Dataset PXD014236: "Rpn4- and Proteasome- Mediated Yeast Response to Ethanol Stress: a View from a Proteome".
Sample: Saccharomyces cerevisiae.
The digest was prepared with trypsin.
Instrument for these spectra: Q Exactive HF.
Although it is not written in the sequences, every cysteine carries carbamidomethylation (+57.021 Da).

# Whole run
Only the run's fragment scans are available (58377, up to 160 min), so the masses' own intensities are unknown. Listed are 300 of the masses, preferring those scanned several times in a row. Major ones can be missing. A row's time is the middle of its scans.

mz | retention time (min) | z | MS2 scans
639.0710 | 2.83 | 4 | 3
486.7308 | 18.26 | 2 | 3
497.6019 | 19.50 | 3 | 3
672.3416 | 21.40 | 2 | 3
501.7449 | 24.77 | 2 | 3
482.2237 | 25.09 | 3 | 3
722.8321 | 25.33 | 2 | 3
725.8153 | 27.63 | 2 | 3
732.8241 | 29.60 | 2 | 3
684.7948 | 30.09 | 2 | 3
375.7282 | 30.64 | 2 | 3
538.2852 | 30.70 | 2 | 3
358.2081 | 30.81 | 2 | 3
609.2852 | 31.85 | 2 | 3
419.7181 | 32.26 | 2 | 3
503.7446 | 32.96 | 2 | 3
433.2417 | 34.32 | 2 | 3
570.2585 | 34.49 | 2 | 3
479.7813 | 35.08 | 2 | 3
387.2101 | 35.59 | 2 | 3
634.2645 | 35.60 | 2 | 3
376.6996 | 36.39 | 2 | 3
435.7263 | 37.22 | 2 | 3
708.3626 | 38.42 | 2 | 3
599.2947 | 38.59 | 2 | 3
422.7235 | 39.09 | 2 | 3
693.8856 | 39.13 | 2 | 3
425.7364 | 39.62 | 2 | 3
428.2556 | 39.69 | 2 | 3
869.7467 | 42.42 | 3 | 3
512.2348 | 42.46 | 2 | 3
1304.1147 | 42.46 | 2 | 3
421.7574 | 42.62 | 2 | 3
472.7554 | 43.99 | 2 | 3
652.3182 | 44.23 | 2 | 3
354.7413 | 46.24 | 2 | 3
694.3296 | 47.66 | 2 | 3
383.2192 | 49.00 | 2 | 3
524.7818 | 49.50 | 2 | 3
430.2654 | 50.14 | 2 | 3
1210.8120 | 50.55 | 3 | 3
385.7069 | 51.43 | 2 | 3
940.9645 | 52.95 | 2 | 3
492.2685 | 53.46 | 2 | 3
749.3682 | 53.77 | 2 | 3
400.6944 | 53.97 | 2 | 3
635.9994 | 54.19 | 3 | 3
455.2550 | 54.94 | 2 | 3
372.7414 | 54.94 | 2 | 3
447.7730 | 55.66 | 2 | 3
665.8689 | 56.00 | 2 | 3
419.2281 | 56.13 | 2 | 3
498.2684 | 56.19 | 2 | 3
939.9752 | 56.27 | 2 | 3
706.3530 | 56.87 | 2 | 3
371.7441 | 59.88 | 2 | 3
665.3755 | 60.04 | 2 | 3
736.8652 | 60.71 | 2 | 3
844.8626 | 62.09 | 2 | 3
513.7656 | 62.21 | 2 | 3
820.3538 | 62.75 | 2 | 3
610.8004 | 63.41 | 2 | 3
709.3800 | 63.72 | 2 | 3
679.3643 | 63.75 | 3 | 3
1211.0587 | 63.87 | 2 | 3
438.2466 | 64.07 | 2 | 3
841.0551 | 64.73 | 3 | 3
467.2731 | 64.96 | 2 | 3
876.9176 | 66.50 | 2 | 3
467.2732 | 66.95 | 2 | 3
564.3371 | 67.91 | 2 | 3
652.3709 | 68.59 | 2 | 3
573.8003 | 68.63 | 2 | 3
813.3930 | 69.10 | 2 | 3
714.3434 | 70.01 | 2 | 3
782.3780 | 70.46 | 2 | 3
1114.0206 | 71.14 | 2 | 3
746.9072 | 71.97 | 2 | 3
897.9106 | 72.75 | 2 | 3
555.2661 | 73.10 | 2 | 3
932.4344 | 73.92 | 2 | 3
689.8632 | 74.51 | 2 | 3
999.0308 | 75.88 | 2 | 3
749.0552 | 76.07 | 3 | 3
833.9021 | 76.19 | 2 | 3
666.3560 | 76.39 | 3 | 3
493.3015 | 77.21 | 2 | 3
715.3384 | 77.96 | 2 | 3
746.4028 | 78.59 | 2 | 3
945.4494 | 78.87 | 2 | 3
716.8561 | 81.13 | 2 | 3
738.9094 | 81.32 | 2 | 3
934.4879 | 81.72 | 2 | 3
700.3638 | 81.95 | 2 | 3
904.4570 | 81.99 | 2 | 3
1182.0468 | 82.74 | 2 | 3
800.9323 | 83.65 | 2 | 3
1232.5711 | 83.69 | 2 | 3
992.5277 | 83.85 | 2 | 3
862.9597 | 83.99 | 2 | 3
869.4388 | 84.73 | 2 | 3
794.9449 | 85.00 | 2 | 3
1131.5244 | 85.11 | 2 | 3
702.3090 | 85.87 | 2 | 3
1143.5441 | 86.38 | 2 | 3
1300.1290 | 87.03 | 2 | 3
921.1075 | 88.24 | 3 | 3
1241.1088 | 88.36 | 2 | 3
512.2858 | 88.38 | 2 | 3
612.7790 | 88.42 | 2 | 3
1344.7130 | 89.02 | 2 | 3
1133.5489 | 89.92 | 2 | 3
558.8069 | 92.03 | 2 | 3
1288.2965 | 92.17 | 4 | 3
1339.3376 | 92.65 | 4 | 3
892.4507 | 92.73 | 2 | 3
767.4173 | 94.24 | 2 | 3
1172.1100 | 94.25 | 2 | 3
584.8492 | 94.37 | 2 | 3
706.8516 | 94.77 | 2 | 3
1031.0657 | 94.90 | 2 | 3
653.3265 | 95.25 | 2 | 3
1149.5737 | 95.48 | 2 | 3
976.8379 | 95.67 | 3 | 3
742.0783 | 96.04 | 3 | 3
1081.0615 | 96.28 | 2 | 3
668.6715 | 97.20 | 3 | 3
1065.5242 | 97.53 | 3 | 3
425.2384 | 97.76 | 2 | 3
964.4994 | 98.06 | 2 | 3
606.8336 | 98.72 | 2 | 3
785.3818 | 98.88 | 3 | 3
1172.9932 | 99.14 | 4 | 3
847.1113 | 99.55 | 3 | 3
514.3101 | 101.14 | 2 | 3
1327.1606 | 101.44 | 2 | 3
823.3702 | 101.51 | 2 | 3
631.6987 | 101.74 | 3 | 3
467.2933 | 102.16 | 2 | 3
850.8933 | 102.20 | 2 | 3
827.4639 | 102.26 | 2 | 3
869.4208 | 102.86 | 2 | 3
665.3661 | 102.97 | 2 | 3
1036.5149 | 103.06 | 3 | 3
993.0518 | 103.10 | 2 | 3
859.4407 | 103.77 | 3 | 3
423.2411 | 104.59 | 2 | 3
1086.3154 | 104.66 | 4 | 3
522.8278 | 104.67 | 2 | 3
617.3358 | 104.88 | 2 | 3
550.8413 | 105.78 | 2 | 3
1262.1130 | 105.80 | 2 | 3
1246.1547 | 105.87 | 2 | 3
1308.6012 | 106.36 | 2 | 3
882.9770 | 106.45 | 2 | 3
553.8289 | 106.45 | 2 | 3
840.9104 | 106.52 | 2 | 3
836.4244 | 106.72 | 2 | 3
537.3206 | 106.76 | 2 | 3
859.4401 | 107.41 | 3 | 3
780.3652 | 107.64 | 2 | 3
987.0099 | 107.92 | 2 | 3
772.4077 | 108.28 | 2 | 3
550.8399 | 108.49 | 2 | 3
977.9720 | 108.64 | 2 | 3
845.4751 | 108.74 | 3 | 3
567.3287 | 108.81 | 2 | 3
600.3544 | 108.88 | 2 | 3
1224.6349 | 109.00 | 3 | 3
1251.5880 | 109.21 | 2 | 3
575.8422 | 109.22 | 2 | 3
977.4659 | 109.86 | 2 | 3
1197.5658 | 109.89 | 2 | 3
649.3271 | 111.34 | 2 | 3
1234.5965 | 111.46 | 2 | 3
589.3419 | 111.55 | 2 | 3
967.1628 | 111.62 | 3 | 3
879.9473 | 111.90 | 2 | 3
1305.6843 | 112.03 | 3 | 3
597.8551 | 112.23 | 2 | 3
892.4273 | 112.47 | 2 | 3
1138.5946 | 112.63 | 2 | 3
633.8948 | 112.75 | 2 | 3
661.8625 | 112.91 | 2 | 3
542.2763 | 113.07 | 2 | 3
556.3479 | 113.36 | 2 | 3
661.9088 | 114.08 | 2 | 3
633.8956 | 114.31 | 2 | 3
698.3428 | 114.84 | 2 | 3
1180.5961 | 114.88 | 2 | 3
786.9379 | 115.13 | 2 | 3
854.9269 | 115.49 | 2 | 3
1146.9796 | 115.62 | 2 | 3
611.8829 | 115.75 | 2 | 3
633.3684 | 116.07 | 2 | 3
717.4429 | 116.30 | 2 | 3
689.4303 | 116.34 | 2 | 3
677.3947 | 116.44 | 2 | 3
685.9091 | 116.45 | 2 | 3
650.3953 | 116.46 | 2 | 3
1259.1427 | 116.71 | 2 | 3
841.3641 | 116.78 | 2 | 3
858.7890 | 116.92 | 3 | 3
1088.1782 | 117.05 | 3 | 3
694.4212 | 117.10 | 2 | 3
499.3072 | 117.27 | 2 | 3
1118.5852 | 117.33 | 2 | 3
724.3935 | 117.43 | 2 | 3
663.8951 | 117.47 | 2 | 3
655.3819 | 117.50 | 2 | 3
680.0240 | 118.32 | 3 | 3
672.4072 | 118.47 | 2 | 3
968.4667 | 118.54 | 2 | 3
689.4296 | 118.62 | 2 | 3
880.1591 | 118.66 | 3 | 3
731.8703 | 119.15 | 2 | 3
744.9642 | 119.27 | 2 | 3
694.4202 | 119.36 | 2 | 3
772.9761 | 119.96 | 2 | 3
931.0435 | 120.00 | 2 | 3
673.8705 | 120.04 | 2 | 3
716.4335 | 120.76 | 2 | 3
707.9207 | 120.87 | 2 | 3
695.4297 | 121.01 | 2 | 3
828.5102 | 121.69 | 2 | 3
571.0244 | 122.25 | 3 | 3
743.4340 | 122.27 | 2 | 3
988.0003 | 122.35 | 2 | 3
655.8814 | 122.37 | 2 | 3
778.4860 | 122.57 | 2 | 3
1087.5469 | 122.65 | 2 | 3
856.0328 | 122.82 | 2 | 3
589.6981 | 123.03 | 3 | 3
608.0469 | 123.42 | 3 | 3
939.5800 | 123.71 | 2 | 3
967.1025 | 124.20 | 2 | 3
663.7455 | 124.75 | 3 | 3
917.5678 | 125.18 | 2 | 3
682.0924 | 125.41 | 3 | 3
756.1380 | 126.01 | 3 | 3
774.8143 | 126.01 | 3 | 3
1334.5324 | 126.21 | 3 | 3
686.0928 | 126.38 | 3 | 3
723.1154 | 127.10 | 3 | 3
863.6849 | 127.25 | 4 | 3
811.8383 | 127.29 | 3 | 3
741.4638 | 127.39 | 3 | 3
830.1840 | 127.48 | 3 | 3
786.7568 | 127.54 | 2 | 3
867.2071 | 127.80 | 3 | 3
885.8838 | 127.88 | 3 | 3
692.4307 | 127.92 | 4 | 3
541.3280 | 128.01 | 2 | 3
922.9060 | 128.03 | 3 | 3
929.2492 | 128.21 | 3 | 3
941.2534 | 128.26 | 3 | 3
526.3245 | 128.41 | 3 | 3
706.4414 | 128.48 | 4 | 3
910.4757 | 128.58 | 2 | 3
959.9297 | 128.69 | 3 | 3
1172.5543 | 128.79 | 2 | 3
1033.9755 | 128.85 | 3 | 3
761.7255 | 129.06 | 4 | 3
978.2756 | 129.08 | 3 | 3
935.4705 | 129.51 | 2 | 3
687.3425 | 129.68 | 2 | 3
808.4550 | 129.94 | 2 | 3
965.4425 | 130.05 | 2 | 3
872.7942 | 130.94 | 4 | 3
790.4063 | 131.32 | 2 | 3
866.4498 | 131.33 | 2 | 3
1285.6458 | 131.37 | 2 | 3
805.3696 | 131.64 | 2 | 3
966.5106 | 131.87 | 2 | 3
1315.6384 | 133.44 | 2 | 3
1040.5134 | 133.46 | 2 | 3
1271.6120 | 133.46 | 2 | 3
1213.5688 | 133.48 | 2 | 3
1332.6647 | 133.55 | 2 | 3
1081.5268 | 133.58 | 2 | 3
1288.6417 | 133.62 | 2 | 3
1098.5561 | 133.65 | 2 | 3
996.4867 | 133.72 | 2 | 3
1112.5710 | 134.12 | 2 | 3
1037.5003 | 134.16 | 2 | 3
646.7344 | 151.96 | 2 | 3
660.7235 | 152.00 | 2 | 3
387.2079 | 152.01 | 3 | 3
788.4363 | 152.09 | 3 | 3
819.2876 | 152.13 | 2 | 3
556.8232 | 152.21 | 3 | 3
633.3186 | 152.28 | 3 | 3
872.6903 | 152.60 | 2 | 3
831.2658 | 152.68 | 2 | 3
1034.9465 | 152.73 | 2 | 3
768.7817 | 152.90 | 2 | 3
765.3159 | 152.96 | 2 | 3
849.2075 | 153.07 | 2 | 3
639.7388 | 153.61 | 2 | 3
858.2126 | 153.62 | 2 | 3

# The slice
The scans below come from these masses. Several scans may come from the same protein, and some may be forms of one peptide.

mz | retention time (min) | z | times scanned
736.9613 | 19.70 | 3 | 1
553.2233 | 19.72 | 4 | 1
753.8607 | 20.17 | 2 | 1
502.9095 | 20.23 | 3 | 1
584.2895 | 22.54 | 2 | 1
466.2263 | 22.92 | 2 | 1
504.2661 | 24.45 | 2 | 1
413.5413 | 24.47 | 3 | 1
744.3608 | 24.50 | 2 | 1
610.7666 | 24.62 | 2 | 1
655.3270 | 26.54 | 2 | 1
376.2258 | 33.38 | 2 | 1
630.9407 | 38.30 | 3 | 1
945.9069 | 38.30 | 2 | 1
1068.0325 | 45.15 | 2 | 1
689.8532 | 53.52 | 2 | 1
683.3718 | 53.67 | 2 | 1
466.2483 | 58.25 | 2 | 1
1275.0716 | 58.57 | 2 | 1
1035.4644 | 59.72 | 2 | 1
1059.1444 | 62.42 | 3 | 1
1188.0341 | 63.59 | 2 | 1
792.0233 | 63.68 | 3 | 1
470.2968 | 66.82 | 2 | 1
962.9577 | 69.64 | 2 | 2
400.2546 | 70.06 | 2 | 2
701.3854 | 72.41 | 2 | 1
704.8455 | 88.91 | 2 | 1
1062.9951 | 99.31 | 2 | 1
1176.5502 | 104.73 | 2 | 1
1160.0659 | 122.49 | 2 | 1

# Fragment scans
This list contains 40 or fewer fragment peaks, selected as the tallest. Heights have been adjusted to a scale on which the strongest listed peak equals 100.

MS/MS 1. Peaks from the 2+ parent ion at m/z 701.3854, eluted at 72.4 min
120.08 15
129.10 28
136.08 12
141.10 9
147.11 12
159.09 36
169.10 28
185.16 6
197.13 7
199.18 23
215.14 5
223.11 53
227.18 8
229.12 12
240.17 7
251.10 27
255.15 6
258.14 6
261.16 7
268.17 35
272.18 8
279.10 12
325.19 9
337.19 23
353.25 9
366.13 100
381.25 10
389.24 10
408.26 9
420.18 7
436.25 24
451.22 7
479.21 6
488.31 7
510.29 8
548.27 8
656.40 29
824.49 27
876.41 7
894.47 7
Suggested sequence: SYDLVPAPAVIEK, 0.99
Fragment ions:
| m/z | ion |
|---|---|
| 147.11 | y1 |
| 389.24 | y3 |
| 488.31 | y4 |
| 656.40 | y6 |
| 824.49 | y8 |
| 251.10 | b2 |
| 366.13 | b3 |
| 479.21 | b4 |
| 129.10 | y1-H2O |
| 258.14 | y2-H2O |
| 223.11 | a2 |
| 451.22 | a4 |
| 141.10 | internal PA-CO |
| 169.10 | internal PA |
| 197.13 | internal VP |
| 229.12 | internal DL |
| 268.17 | internal VPA |
| 279.10 | internal YD |
| 337.19 | internal PAPA |
| 381.25 | internal LVPA |
| 436.25 | internal PAPAV |
| 510.29 | internal PAVIE |
| 136.08 | imm Y |

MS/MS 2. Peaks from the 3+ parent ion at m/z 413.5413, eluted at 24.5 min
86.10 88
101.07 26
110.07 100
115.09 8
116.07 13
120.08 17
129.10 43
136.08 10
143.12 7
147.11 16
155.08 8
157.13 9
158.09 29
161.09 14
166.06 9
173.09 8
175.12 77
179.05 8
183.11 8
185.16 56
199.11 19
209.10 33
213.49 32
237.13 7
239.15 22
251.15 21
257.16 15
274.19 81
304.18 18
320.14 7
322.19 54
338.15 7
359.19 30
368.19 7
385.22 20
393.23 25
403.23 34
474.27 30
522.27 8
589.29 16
Suggested sequence: ALHAEQDAEVR, 0.99
Fragment ions:
| m/z | ion |
|---|---|
| 175.12 | y1 |
| 274.19 | y2 |
| 403.23 | y3 |
| 474.27 | y4 |
| 589.29 | y5 |
| 322.19 | b3 |
| 393.23 | b4 |
| 522.27 | b5 |
| 158.09 | y1-NH3 |
| 257.16 | y2-NH3 |
| 385.22 | y3-H2O |
| 304.18 | b3-H2O |
| 157.13 | a2 |
| 209.10 | internal HA |
| 251.15 | internal LH |
| 320.14 | internal HAE-H2O |
| 338.15 | internal HAE |
| 86.10 | imm L/I |
| 101.07 | imm Q |
| 110.07 | imm H |

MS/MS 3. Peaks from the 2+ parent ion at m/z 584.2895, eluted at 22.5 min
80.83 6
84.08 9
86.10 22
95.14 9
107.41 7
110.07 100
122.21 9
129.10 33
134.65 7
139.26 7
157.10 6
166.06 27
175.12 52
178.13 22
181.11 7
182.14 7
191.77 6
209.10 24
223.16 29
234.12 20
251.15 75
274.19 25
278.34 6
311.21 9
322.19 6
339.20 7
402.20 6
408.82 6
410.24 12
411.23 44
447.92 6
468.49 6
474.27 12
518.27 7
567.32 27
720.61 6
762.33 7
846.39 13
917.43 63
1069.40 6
Relative to scan 2, this peptide measures about 71.04 Da lighter. Recurring here: scan 2's y1, y2 and y4. Shifted by that mass: scan 2's b3 to 251.15 (b2 here), b4 to 322.19 (b3 here).
Suggested sequence: LHAEQDAEVR, 0.99
Fragment ions:
| m/z | ion |
|---|---|
| 175.12 | y1 |
| 274.19 | y2 |
| 474.27 | y4 |
| 846.39 | y7 |
| 917.43 | y8 |
| 251.15 | b2 |
| 322.19 | b3 |
| 223.16 | a2 |
| 181.11 | internal HA-CO |
| 209.10 | internal HA |
| 86.10 | imm L/I |
| 110.07 | imm H |

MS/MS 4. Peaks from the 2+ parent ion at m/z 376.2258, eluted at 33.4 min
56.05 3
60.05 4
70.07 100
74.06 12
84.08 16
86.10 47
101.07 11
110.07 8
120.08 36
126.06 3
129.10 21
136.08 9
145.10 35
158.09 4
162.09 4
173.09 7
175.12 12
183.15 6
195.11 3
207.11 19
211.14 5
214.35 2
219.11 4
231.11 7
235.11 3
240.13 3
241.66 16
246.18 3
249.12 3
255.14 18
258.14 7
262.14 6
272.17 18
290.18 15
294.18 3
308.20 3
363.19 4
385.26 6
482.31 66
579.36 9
Suggested sequence: TAPPLPR, 0.98
Fragment ions:
| m/z | ion |
|---|---|
| 175.12 | y1 |
| 272.17 | y2 |
| 385.26 | y3 |
| 482.31 | y4 |
| 241.66 | y4^2 |
| 579.36 | y5 |
| 290.18 | y5^2 |
| 173.09 | b2 |
| 158.09 | y1-NH3 |
| 255.14 | y2-NH3 |
| 74.06 | a1 |
| 145.10 | a2 |
| 183.15 | internal PL-CO |
| 195.11 | internal PP |
| 211.14 | internal PL |
| 308.20 | internal PPL |
| 70.07 | imm P |
| 86.10 | imm L/I |

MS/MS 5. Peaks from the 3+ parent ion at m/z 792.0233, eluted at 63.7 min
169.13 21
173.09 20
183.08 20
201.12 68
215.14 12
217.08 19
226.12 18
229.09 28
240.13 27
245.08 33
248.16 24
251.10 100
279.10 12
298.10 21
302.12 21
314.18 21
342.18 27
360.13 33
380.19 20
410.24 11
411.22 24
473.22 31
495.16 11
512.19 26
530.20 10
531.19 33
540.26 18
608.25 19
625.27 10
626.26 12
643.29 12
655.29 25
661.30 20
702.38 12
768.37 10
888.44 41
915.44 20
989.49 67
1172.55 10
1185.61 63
Suggested sequence: EADEGTNDIEKEQFLDEYTK, 0.90
Fragment ions:
| m/z | ion |
|---|---|
| 248.16 | y2 |
| 411.22 | y3 |
| 540.26 | y4 |
| 655.29 | y5 |
| 768.37 | y6 |
| 915.44 | y7 |
| 1172.55 | y9 |
| 183.08 | b2-H2O |
| 298.10 | b3-H2O |
| 173.09 | a2 |

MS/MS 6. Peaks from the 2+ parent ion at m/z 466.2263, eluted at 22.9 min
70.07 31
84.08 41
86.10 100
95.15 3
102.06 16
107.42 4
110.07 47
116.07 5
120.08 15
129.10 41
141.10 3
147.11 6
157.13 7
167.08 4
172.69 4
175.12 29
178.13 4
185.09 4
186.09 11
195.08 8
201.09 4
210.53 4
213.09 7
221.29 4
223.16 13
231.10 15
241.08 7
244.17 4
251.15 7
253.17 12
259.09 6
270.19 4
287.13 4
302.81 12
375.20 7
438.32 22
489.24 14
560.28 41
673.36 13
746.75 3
Suggested sequence: EEIANAER, 0.99
Fragment ions:
| m/z | ion |
|---|---|
| 175.12 | y1 |
| 375.20 | y3 |
| 489.24 | y4 |
| 560.28 | y5 |
| 673.36 | y6 |
| 259.09 | b2 |
| 287.13 | y2-NH3 |
| 241.08 | b2-H2O |
| 102.06 | a1 |
| 231.10 | a2 |
| 186.09 | internal AN |
| 201.09 | internal AE |
| 86.10 | imm L/I |

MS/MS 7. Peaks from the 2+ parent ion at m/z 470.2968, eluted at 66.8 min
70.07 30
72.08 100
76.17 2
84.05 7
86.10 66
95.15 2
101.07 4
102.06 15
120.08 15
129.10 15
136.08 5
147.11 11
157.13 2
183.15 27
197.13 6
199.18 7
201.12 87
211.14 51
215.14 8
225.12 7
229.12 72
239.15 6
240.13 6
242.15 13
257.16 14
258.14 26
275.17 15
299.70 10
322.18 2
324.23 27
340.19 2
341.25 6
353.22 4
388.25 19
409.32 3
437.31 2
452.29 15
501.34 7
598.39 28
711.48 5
Suggested sequence: VELPLLQK, 0.99
Fragment ions:
| m/z | ion |
|---|---|
| 147.11 | y1 |
| 275.17 | y2 |
| 388.25 | y3 |
| 501.34 | y4 |
| 598.39 | y5 |
| 299.70 | y5^2 |
| 711.48 | y6 |
| 229.12 | b2 |
| 129.10 | y1-H2O |
| 257.16 | y2-H2O |
| 258.14 | y2-NH3 |
| 201.12 | a2 |
| 183.15 | internal LP-CO |
| 211.14 | internal LP |
| 242.15 | internal LQ |
| 322.18 | internal ELP-H2O |
| 324.23 | internal LPL |
| 340.19 | internal ELP |
| 437.31 | internal LPLL |
| 452.29 | internal PLLQ |
| 70.07 | imm P |
| 72.08 | imm V |
| 84.05 | imm E-H2O |
| 86.10 | imm L/I |
| 101.07 | imm Q |
| 102.06 | imm E |

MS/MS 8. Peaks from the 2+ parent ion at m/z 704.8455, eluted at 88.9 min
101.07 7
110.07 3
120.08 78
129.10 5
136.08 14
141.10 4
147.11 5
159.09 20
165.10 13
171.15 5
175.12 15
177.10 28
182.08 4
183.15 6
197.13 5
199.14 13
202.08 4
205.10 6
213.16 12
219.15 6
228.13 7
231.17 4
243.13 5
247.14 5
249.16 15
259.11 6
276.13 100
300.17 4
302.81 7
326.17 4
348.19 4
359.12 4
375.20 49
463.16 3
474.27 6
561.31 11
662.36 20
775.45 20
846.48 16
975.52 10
Suggested sequence: GFNDEAITSWLR, 0.99
Fragment ions:
| m/z | ion |
|---|---|
| 175.12 | y1 |
| 561.31 | y4 |
| 662.36 | y5 |
| 775.45 | y6 |
| 846.48 | y7 |
| 975.52 | y8 |
| 205.10 | b2 |
| 177.10 | a2 |
| 300.17 | internal WL |
| 359.12 | internal NDE |
| 120.08 | imm F |
| 159.09 | imm W |

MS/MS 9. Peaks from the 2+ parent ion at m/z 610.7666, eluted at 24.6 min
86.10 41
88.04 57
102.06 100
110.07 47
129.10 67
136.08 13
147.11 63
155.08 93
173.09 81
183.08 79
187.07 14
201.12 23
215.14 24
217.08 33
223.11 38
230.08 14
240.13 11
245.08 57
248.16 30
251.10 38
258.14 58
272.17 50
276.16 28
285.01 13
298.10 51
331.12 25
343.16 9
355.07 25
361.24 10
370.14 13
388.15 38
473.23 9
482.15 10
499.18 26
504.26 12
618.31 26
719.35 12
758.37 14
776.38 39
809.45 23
Suggested sequence: EADEGTNDIEK, 0.99
Fragment ions:
| m/z | ion |
|---|---|
| 147.11 | y1 |
| 276.16 | y2 |
| 504.26 | y4 |
| 618.31 | y5 |
| 719.35 | y6 |
| 776.38 | y7 |
| 129.10 | y1-H2O |
| 258.14 | y2-H2O |
| 758.37 | y7-H2O |
| 183.08 | b2-H2O |
| 298.10 | b3-H2O |
| 102.06 | a1 |
| 173.09 | a2 |
| 187.07 | internal AD |
| 217.08 | internal DE-CO |
| 230.08 | internal ND |
| 245.08 | internal DE |
| 331.12 | internal TND |
| 343.16 | internal NDI |
| 388.15 | internal GTND |
| 86.10 | imm L/I |
| 88.04 | imm D |

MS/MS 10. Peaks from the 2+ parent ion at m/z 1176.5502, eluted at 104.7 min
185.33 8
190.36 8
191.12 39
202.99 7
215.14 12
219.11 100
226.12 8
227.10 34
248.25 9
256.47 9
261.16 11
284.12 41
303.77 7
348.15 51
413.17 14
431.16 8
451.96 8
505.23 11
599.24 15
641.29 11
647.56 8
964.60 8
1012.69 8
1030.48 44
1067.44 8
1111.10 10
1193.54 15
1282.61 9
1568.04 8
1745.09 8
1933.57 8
Suggested sequence: FAEIPADEWVYPEWIDENK as its M+1 isotope, 0.90
Fragment ions:
| m/z | ion |
|---|---|
| 261.16 | y2 |
| 505.23 | y4 |
| 1030.48 | y8 |
| 1193.54 | y9 |
| 219.11 | b2 |
| 348.15 | b3 |
| 191.12 | a2 |
| 227.10 | internal PE |
| 284.12 | internal PAD |
| 413.17 | internal PADE |
| 431.16 | internal DEW |
| 599.24 | internal PADEW |
| 641.29 | internal PEWID |

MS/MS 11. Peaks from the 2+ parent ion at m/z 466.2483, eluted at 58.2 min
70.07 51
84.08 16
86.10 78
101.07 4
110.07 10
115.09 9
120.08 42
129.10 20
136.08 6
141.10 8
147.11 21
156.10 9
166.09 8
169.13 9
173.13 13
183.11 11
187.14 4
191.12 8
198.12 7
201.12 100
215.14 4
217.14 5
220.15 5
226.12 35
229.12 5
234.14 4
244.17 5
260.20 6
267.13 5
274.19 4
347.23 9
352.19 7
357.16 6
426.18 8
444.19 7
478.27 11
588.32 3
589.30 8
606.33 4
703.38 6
Suggested sequence: DLPQMSLK, 0.99
Fragment ions:
| m/z | ion |
|---|---|
| 147.11 | y1 |
| 260.20 | y2 |
| 347.23 | y3 |
| 478.27 | y4 |
| 606.33 | y5 |
| 703.38 | y6 |
| 352.19 | y6^2 |
| 229.12 | b2 |
| 129.10 | y1-H2O |
| 588.32 | y5-H2O |
| 589.30 | y5-NH3 |
| 201.12 | a2 |
| 198.12 | internal PQ-CO |
| 226.12 | internal PQ |
| 357.16 | internal PQM |
| 444.19 | internal PQMS |
| 70.07 | imm P |
| 84.08 | imm K-NH3 |
| 86.10 | imm L/I |
| 101.07 | imm Q |

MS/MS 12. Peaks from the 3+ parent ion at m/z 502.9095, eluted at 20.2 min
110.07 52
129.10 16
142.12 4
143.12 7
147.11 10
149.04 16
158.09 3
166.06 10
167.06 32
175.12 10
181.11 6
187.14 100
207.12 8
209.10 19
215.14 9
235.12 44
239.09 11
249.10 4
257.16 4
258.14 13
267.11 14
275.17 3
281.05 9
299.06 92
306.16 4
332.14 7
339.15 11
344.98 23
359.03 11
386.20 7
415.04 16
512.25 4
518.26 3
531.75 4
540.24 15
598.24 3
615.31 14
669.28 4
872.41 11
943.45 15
Suggested sequence: TLDPHATTEHEQK, 0.90
Fragment ions:
| m/z | ion |
|---|---|
| 147.11 | y1 |
| 275.17 | y2 |
| 872.41 | y7 |
| 943.45 | y8 |
| 215.14 | b2 |
| 129.10 | y1-H2O |
| 257.16 | y2-H2O |
| 258.14 | y2-NH3 |
| 386.20 | y3-H2O |
| 531.75 | y9-H2O^2 |
| 187.14 | a2 |
| 306.16 | internal PHA |
| 110.07 | imm H |

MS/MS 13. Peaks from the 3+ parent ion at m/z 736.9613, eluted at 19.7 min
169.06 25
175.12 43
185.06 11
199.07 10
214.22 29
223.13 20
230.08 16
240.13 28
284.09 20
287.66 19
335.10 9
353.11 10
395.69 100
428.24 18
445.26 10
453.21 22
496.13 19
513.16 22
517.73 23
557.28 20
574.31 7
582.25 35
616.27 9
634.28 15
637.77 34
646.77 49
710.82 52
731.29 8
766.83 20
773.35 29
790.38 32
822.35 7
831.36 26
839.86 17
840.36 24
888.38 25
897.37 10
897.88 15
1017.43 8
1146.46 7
Suggested sequence: EGDNDEEKEEEDSEENRR, 0.99
Fragment ions:
| m/z | ion |
|---|---|
| 175.12 | y1 |
| 445.26 | y3 |
| 223.13 | y3^2 |
| 574.31 | y4 |
| 287.66 | y4^2 |
| 790.38 | y6 |
| 395.69 | y6^2 |
| 453.21 | y7^2 |
| 517.73 | y8^2 |
| 582.25 | y9^2 |
| 646.77 | y10^2 |
| 710.82 | y11^2 |
| 839.86 | y13^2 |
| 897.37 | y14^2 |
| 428.24 | y3-NH3 |
| 557.28 | y4-NH3 |
| 773.35 | y6-NH3 |
| 888.38 | y7-NH3 |
| 1017.43 | y8-NH3 |
| 1146.46 | y9-NH3 |
| 637.77 | y10-H2O^2 |
| 766.83 | y12-NH3^2 |
| 169.06 | b2-H2O |
| 284.09 | b3-H2O |
| 513.16 | b5-H2O |
| 731.29 | p-NH3^3 |
| 230.08 | internal DN |
| 840.36 | y13^2 M+1 |
| 897.88 | y14^2 M+1 |

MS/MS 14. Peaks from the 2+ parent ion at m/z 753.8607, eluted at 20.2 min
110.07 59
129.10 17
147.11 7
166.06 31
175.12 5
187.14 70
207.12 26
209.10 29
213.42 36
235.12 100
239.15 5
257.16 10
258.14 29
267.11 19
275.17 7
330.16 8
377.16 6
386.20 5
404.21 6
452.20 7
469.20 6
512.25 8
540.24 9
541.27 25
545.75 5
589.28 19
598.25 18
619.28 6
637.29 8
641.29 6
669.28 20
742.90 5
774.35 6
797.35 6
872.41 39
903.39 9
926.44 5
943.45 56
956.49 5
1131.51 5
The same neutral mass as scan 12, at another charge and at about the same time. Recurring here: that scan's y1, y2, y7 and y8.
Suggested sequence: TLDPHATTEHEQK, 0.99
Fragment ions:
| m/z | ion |
|---|---|
| 147.11 | y1 |
| 275.17 | y2 |
| 404.21 | y3 |
| 541.27 | y4 |
| 872.41 | y7 |
| 943.45 | y8 |
| 589.28 | y10^2 |
| 330.16 | b3 |
| 129.10 | y1-H2O |
| 257.16 | y2-H2O |
| 258.14 | y2-NH3 |
| 386.20 | y3-H2O |
| 187.14 | a2 |
| 207.12 | internal PH-CO |
| 209.10 | internal HA |
| 235.12 | internal PH |
| 267.11 | internal EH |
| 469.20 | internal TTEH |
| 637.29 | internal PHATTE |
| 110.07 | imm H |

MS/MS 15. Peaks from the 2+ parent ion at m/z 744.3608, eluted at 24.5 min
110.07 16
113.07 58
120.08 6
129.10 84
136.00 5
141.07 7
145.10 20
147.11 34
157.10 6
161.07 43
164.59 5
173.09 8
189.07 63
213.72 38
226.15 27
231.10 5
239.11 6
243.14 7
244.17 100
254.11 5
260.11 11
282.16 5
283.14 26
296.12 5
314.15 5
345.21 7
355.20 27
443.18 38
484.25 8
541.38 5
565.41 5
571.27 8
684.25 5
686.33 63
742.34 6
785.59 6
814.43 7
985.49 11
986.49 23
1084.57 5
Suggested sequence: GMASGVGNKPSEEPK, 0.99
Fragment ions:
| m/z | ion |
|---|---|
| 147.11 | y1 |
| 244.17 | y2 |
| 686.33 | y6 |
| 814.43 | y7 |
| 985.49 | y9 |
| 1084.57 | y10 |
| 189.07 | b2 |
| 260.11 | b3 |
| 129.10 | y1-H2O |
| 226.15 | y2-H2O |
| 355.20 | y3-H2O |
| 571.27 | y5-H2O |
| 161.07 | a2 |
| 157.10 | internal GV |
| 243.14 | internal NK |
| 443.18 | internal PSEE |

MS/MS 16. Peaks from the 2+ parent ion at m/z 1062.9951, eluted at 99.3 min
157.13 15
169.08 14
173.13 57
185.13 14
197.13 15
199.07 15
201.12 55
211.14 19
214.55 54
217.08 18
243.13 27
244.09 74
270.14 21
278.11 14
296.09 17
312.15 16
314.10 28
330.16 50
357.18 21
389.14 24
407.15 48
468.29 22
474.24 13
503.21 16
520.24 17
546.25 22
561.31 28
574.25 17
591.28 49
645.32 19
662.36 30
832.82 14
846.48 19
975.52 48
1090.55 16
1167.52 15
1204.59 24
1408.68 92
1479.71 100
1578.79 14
Compared with scan 8, this peptide measures about 716.30 Da heavier. Shared peaks include that scan's y4, y5, y7 and y8.
Suggested sequence: ESDQSVAGFNDEAITSWLR, 0.99
Fragment ions:
| m/z | ion |
|---|---|
| 561.31 | y4 |
| 662.36 | y5 |
| 846.48 | y7 |
| 975.52 | y8 |
| 1090.55 | y9 |
| 1204.59 | y10 |
| 1408.68 | y12 |
| 1479.71 | y13 |
| 1578.79 | y14 |
| 217.08 | b2 |
| 199.07 | b2-H2O |
| 314.10 | b3-H2O |

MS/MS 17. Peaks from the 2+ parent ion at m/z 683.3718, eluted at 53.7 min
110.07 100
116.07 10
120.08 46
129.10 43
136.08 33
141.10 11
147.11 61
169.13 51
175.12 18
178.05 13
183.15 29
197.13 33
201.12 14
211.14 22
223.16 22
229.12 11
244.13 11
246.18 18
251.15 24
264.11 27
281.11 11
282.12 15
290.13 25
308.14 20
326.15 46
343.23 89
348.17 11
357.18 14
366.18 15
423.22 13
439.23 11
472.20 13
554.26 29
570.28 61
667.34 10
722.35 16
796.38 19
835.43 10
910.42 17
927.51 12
Suggested sequence: STHLDLENIPVK, 0.99
Fragment ions:
| m/z | ion |
|---|---|
| 147.11 | y1 |
| 246.18 | y2 |
| 343.23 | y3 |
| 927.51 | y8 |
| 326.15 | b3 |
| 439.23 | b4 |
| 554.26 | b5 |
| 667.34 | b6 |
| 796.38 | b7 |
| 910.42 | b8 |
| 129.10 | y1-H2O |
| 308.14 | b3-H2O |
| 169.13 | internal PV-CO |
| 183.15 | internal IP-CO |
| 197.13 | internal PV |
| 201.12 | internal LD-CO |
| 211.14 | internal IP |
| 223.16 | internal HL-CO |
| 229.12 | internal LD |
| 251.15 | internal HL |
| 357.18 | internal LEN |
| 366.18 | internal HLD |
| 472.20 | internal DLEN |
| 110.07 | imm H |

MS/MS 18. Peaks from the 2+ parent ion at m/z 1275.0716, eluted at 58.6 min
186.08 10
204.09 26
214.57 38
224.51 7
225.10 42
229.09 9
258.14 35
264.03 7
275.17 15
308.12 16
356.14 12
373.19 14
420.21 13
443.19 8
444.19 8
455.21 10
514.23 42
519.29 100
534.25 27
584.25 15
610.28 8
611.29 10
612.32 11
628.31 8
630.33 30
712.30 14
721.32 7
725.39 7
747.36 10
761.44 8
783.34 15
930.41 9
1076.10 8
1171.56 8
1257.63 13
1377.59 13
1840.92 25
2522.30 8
Suggested sequence: HSMVEQAFQIGNNESENVNSGEK as its M+1 isotope, 0.99
Fragment ions:
| m/z | ion |
|---|---|
| 420.21 | y4 |
| 534.25 | y5 |
| 747.36 | y7 |
| 1377.59 | y13 |
| 225.10 | b2 |
| 356.14 | b3 |
| 455.21 | b4 |
| 584.25 | b5 |
| 712.30 | b6 |
| 783.34 | b7 |
| 930.41 | b8 |
| 1171.56 | b10 |
| 258.14 | y2-H2O |

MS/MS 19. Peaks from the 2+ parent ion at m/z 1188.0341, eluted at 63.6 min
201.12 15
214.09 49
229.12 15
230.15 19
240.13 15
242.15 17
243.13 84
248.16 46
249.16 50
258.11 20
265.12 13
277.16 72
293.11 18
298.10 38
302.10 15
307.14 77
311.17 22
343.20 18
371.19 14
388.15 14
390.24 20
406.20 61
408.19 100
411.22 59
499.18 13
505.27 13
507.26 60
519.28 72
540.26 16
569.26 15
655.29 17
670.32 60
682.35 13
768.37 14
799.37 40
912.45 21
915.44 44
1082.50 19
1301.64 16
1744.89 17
Suggested sequence: EADEGTNDIEKEQFLDEYTK as its M+1 isotope, 0.90
Fragment ions:
| m/z | ion |
|---|---|
| 248.16 | y2 |
| 411.22 | y3 |
| 540.26 | y4 |
| 655.29 | y5 |
| 768.37 | y6 |
| 915.44 | y7 |
| 230.15 | y2-H2O |
| 298.10 | b3-H2O |

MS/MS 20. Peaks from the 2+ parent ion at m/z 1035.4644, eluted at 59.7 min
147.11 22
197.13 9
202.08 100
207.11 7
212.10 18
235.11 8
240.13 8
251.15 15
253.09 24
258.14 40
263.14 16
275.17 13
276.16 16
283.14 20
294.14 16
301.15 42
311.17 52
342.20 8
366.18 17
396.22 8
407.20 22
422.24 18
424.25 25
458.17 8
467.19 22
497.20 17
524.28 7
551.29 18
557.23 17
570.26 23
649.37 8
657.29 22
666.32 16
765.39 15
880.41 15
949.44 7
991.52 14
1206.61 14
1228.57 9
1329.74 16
Suggested sequence: SNVLHDVDSFNNASYMEK, 0.99
Fragment ions:
| m/z | ion |
|---|---|
| 147.11 | y1 |
| 276.16 | y2 |
| 407.20 | y3 |
| 570.26 | y4 |
| 657.29 | y5 |
| 202.08 | b2 |
| 301.15 | b3 |
| 551.29 | b5 |
| 666.32 | b6 |
| 765.39 | b7 |
| 880.41 | b8 |
| 1228.57 | b11 |
| 258.14 | y2-H2O |
| 283.14 | b3-H2O |
| 396.22 | b4-H2O |
| 949.44 | b9-H2O |
| 207.11 | internal SF-CO |
| 235.11 | internal SF |
| 251.15 | internal LH |
| 253.09 | internal HD |
| 366.18 | internal LHD |
| 467.19 | internal HDVD |

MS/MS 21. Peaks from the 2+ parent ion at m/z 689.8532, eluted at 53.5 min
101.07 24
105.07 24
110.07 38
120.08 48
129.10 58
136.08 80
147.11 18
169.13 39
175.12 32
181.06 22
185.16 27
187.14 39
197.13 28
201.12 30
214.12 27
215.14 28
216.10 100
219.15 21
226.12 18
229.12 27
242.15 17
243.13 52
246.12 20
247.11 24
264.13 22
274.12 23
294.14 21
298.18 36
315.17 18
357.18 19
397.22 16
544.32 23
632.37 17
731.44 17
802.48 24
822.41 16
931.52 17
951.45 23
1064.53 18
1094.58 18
Suggested sequence: SQVLEYDLQQR, 0.99
Fragment ions:
| m/z | ion |
|---|---|
| 175.12 | y1 |
| 544.32 | y4 |
| 822.41 | y6 |
| 951.45 | y7 |
| 1064.53 | y8 |
| 216.10 | b2 |
| 315.17 | b3 |
| 357.18 | internal DLQ |
| 101.07 | imm Q |
| 136.08 | imm Y |

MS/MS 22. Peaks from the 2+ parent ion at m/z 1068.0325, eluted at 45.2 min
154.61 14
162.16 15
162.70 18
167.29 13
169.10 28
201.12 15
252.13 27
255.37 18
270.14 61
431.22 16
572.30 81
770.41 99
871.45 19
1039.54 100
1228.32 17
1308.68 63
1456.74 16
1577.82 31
Suggested sequence: GGSSPATPATPATPATPTPSSGPK, 0.90
Fragment ions:
| m/z | ion |
|---|---|
| 572.30 | y6 |
| 770.41 | y8 |
| 871.45 | y9 |
| 1039.54 | y11 |
| 1308.68 | y14 |
| 1577.82 | y17 |
| 169.10 | internal PA |
| 252.13 | internal PAT-H2O |
| 270.14 | internal PAT |

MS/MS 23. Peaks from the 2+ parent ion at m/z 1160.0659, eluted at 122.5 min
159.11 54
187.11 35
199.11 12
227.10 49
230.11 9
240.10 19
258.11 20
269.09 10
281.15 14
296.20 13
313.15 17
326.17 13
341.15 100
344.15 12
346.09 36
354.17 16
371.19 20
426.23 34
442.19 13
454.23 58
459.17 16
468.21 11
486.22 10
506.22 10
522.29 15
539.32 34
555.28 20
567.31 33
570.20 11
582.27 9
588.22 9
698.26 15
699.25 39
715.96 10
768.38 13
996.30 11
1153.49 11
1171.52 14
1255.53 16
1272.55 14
Suggested sequence: QEIDDDLEGGVTPENLLISVY, 0.90
Fragment ions:
| m/z | ion |
|---|---|
| 281.15 | y2 |
| 258.11 | b2 |
| 371.19 | b3 |
| 486.22 | b4 |
| 1171.52 | b11 |
| 1272.55 | b12 |
| 240.10 | b2-H2O |
| 354.17 | b3-NH3 |
| 468.21 | b4-H2O |
| 698.26 | b6-H2O |
| 699.25 | b6-NH3 |
| 1153.49 | b11-H2O |
| 1255.53 | b12-NH3 |
| 230.11 | a2 |
| 341.15 | internal PEN |
| 344.15 | internal IDD |
| 346.09 | internal DDD |
| 442.19 | internal TPEN |
| 454.23 | internal PENL |
| 459.17 | internal IDDD |
| 567.31 | internal PENLL |

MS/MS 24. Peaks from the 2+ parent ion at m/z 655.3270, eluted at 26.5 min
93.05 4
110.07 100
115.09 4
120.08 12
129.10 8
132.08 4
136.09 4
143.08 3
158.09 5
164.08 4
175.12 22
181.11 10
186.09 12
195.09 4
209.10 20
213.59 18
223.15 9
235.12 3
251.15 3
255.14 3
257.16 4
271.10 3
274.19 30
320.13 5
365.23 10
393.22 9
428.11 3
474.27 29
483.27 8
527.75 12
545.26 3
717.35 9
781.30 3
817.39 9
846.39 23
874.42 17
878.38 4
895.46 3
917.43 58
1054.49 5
Relative to scan 2, the neutral mass is about 71.04 Da heavier. Shared peaks include that scan's y1, y2 and y4. Shifted by that mass: scan 2's b3 to 393.22 (b4 here).
Suggested sequence: AALHAEQDAEVR, 0.99
Fragment ions:
| m/z | ion |
|---|---|
| 175.12 | y1 |
| 274.19 | y2 |
| 474.27 | y4 |
| 717.35 | y6 |
| 846.39 | y7 |
| 917.43 | y8 |
| 1054.49 | y9 |
| 527.75 | y9^2 |
| 143.08 | b2 |
| 393.22 | b4 |
| 158.09 | y1-NH3 |
| 257.16 | y2-NH3 |
| 115.09 | a2 |
| 365.23 | a4 |
| 181.11 | internal HA-CO |
| 209.10 | internal HA |
| 223.15 | internal LH-CO |
| 251.15 | internal LH |
| 110.07 | imm H |

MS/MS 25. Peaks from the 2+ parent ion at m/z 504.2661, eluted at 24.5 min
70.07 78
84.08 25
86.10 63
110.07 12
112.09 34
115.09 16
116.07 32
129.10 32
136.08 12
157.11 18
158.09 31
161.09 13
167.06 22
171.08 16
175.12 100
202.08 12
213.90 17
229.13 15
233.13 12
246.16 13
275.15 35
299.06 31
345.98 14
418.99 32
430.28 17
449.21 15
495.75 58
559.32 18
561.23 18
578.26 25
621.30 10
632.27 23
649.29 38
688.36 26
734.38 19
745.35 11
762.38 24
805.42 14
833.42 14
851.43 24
Suggested sequence: RYEEAIAR, 0.99
Fragment ions:
| m/z | ion |
|---|---|
| 175.12 | y1 |
| 246.16 | y2 |
| 430.28 | y4 |
| 559.32 | y5 |
| 688.36 | y6 |
| 851.43 | y7 |
| 449.21 | b3 |
| 578.26 | b4 |
| 649.29 | b5 |
| 762.38 | b6 |
| 833.42 | b7 |
| 157.11 | y1-H2O |
| 158.09 | y1-NH3 |
| 229.13 | y2-NH3 |
| 561.23 | b4-NH3 |
| 632.27 | b5-NH3 |
| 745.35 | b6-NH3 |
| 621.30 | a5 |
| 734.38 | a6 |
| 805.42 | a7 |
| 495.75 | p-NH3^2 |
| 86.10 | imm L/I |
| 112.09 | imm R-NH3 |
| 136.08 | imm Y |

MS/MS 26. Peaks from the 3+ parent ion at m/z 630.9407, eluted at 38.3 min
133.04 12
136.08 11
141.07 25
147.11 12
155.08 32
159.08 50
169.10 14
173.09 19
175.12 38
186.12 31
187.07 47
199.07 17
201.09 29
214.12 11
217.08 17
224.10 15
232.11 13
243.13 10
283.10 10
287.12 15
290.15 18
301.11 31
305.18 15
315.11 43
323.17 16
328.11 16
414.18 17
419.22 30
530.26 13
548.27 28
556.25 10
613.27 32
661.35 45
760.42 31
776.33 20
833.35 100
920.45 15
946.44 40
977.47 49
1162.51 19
Suggested sequence: GENVAEESEIGYGHEDR, 0.99
Fragment ions:
| m/z | ion |
|---|---|
| 175.12 | y1 |
| 290.15 | y2 |
| 556.25 | y4 |
| 613.27 | y5 |
| 776.33 | y6 |
| 833.35 | y7 |
| 946.44 | y8 |
| 1162.51 | y10 |
| 187.07 | b2 |
| 301.11 | b3 |
| 283.10 | b3-H2O |
| 159.08 | a2 |
| 173.09 | internal AE-CO |
| 186.12 | internal NV-CO |
| 199.07 | internal ES-H2O |
| 201.09 | internal AE |
| 214.12 | internal NV |
| 217.08 | internal ES |
| 243.13 | internal EI |
| 136.08 | imm Y |

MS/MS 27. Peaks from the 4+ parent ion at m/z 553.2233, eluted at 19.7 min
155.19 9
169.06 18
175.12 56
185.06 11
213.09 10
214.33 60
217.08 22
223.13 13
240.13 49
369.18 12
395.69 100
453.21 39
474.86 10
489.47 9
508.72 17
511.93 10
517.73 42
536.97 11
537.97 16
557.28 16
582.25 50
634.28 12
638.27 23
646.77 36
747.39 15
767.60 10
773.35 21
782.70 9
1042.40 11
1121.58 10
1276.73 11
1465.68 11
Suggested sequence: EGDNDEEKEEEDSEENRR as its M+1 isotope, 0.85
Fragment ions:
| m/z | ion |
|---|---|
| 175.12 | y1 |
| 223.13 | y3^2 |
| 395.69 | y6^2 |
| 453.21 | y7^2 |
| 517.73 | y8^2 |
| 582.25 | y9^2 |
| 646.77 | y10^2 |
| 557.28 | y4-NH3 |
| 773.35 | y6-NH3 |
| 508.72 | y8-H2O^2 |
| 169.06 | b2-H2O |
| 217.08 | internal SE |

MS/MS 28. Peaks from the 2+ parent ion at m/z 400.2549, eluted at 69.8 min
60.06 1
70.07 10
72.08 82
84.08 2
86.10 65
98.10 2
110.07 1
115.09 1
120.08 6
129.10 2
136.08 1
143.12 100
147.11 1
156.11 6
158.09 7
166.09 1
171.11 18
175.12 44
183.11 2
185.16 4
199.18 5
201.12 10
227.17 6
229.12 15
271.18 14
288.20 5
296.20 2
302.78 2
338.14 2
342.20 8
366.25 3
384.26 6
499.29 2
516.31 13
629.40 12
Suggested sequence: AVLDLLR, 0.50
Fragment ions:
| m/z | ion |
|---|---|
| 175.12 | y1 |
| 288.20 | y2 |
| 516.31 | y4 |
| 629.40 | y5 |
| 171.11 | b2 |
| 158.09 | y1-NH3 |
| 271.18 | y2-NH3 |
| 384.26 | y3-NH3 |
| 499.29 | y4-NH3 |
| 143.12 | a2 |
| 199.18 | internal LL-CO |
| 201.12 | internal LD-CO |
| 227.17 | internal LL |
| 229.12 | internal LD |
| 342.20 | internal LDL |
| 72.08 | imm V |
| 86.10 | imm L/I |

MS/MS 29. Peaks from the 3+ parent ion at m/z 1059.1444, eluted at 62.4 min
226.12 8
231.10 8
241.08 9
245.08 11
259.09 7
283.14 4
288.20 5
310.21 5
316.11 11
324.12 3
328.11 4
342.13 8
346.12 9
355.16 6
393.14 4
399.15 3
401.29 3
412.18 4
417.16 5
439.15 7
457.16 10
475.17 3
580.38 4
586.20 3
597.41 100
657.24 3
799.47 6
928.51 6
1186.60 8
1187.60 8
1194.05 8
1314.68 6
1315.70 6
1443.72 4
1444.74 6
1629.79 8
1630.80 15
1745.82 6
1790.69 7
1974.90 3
Suggested sequence: EETDEALGPQETEDGEEKEEESDPVIIR as its M+2 isotope, 0.90
Fragment ions:
| m/z | ion |
|---|---|
| 288.20 | y2 |
| 401.29 | y3 |
| 597.41 | y5 |
| 799.47 | y7 |
| 928.51 | y8 |
| 1186.60 | y10 |
| 1314.68 | y11 |
| 1443.72 | y12 |
| 1629.79 | y14 |
| 1974.90 | y17 |
| 259.09 | b2 |
| 475.17 | b4 |
| 580.38 | y5-NH3 |
| 241.08 | b2-H2O |
| 342.13 | b3-H2O |
| 457.16 | b4-H2O |
| 586.20 | b5-H2O |
| 657.24 | b6-H2O |
| 231.10 | a2 |
| 226.12 | internal PQ |
| 245.08 | internal DE |
| 283.14 | internal GPQ |
| 310.21 | internal PVI |
| 316.11 | internal DEA |
| 328.11 | internal ETD-H2O |
| 346.12 | internal ETD |
| 355.16 | internal PQE |
| 412.18 | internal GPQE |
| 417.16 | internal TDEA |
| 1187.60 | y10 M+1 |
| 1315.70 | y11 M+1 |
| 1444.74 | y12 M+1 |
| 1630.80 | y14 M+1 |

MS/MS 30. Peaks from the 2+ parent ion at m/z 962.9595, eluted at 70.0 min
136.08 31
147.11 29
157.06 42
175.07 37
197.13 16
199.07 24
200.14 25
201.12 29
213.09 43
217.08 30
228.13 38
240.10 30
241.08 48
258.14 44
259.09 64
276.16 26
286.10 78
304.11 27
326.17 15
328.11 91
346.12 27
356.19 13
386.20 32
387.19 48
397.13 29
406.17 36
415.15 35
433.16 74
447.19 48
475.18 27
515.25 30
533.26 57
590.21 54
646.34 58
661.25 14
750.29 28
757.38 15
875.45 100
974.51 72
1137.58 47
Suggested sequence: SSEEINQYVTQIEQEK, 0.99
Fragment ions:
| m/z | ion |
|---|---|
| 147.11 | y1 |
| 276.16 | y2 |
| 533.26 | y4 |
| 646.34 | y5 |
| 875.45 | y7 |
| 974.51 | y8 |
| 1137.58 | y9 |
| 175.07 | b2 |
| 304.11 | b3 |
| 433.16 | b4 |
| 258.14 | y2-H2O |
| 386.20 | y3-H2O |
| 387.19 | y3-NH3 |
| 515.25 | y4-H2O |
| 757.38 | y6-NH3 |
| 157.06 | b2-H2O |
| 286.10 | b3-H2O |
| 415.15 | b4-H2O |
| 199.07 | internal SE-H2O |
| 200.14 | internal IN-CO |
| 201.12 | internal VT |
| 217.08 | internal SE |
| 228.13 | internal IN |
| 241.08 | internal EE-H2O |
| 259.09 | internal EE |
| 328.11 | internal SEE-H2O |
| 346.12 | internal SEE |
| 356.19 | internal INQ |
| 406.17 | internal NQY |
| 136.08 | imm Y |

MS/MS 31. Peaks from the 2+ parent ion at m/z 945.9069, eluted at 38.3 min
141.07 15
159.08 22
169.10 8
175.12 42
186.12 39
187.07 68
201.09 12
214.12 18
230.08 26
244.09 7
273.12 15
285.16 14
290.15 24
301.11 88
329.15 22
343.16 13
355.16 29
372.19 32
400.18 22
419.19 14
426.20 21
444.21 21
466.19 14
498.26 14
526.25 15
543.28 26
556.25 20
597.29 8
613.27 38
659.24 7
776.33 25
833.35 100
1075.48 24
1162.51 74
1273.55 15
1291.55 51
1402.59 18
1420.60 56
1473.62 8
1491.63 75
Same neutral mass as scan 26, in a different charge state and at about the same time. The peaks in common include that scan's b3, y1, y2, y4, y5, y6, y7 and y10.
Suggested sequence: GENVAEESEIGYGHEDR, 0.99
Fragment ions:
| m/z | ion |
|---|---|
| 175.12 | y1 |
| 290.15 | y2 |
| 419.19 | y3 |
| 556.25 | y4 |
| 613.27 | y5 |
| 776.33 | y6 |
| 833.35 | y7 |
| 1075.48 | y9 |
| 1162.51 | y10 |
| 1291.55 | y11 |
| 1420.60 | y12 |
| 1491.63 | y13 |
| 187.07 | b2 |
| 301.11 | b3 |
| 400.18 | b4 |
| 1273.55 | y11-H2O |
| 1402.59 | y12-H2O |
| 1473.62 | y13-H2O |
| 159.08 | a2 |
| 273.12 | a3 |
| 372.19 | a4 |
| 186.12 | internal NV-CO |
| 201.09 | internal AE |
| 214.12 | internal NV |
| 244.09 | internal EN |
| 285.16 | internal NVA |
| 343.16 | internal ENV |

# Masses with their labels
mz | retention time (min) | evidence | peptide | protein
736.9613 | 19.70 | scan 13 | EGDNDEEKEEEDSEENRR | BBC1
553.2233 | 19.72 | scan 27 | EGDNDEEKEEEDSEENRR as its M+1 isotope | BBC1
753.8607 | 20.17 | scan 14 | TLDPHATTEHEQK | BBC1
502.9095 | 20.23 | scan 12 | TLDPHATTEHEQK | BBC1
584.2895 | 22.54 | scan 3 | LHAEQDAEVR | RPG1
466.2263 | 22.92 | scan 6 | EEIANAER | RPG1
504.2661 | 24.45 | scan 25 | RYEEAIAR | RPG1
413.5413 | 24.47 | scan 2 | ALHAEQDAEVR | RPG1
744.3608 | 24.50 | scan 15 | GMASGVGNKPSEEPK | BBC1
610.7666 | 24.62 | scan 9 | EADEGTNDIEK | BBC1
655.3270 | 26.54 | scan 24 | AALHAEQDAEVR | RPG1
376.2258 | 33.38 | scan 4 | TAPPLPR | BBC1
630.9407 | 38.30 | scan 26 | GENVAEESEIGYGHEDR | BBC1
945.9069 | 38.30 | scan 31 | GENVAEESEIGYGHEDR | BBC1
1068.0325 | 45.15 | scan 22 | GGSSPATPATPATPATPTPSSGPK | RPG1
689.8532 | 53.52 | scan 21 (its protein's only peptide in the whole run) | SQVLEYDLQQR | INO1 (rests on one peptide)
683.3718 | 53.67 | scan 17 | STHLDLENIPVK | BBC1
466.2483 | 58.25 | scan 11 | DLPQMSLK | BBC1
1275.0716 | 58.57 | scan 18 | HSMVEQAFQIGNNESENVNSGEK as its M+1 isotope | BBC1
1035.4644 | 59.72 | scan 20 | SNVLHDVDSFNNASYMEK | RPG1
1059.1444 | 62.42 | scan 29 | EETDEALGPQETEDGEEKEEESDPVIIR as its M+2 isotope | RPG1
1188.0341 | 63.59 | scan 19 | EADEGTNDIEKEQFLDEYTK as its M+1 isotope | BBC1
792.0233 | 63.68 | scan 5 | EADEGTNDIEKEQFLDEYTK | BBC1
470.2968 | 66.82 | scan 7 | VELPLLQK | RPG1
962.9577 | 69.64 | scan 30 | SSEEINQYVTQIEQEK | PRE6
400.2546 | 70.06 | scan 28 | AVLDLLR (uncertain) | RPG1 (or a close relative), if the peptide is right
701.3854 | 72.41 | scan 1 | SYDLVPAPAVIEK | COX6
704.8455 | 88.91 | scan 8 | GFNDEAITSWLR | RPG1
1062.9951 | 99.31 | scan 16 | ESDQSVAGFNDEAITSWLR | RPG1
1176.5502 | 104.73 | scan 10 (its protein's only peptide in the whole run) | FAEIPADEWVYPEWIDENK as its M+1 isotope | KTR6 (rests on one peptide)
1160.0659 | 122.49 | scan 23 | QEIDDDLEGGVTPENLLISVY | RPG1

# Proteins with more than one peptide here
- Scans 2, 3, 6, 7, 8, 16, 20, 22, 23, 24, 25 and 29: 12 peptides of Eukaryotic translation initiation factor 3 subunit A (RPG1, P38249). These scans cover residues 117-156, 522-549, 561-578, 619-630, 733-740, 826-833, 836-843 and 923-946 of its 964 residues. Scan 28 may belong here too.
- Scans 4, 5, 9, 11, 12, 13, 14, 15, 17, 18, 19, 26, 27 and 31: 10 peptides of Myosin tail region-interacting protein MTI1 (BBC1, P47068). These scans cover residues 181-192, 254-261, 347-366, 381-415, 441-455, 507-519, 564-586 and 796-802 of its 1157 residues.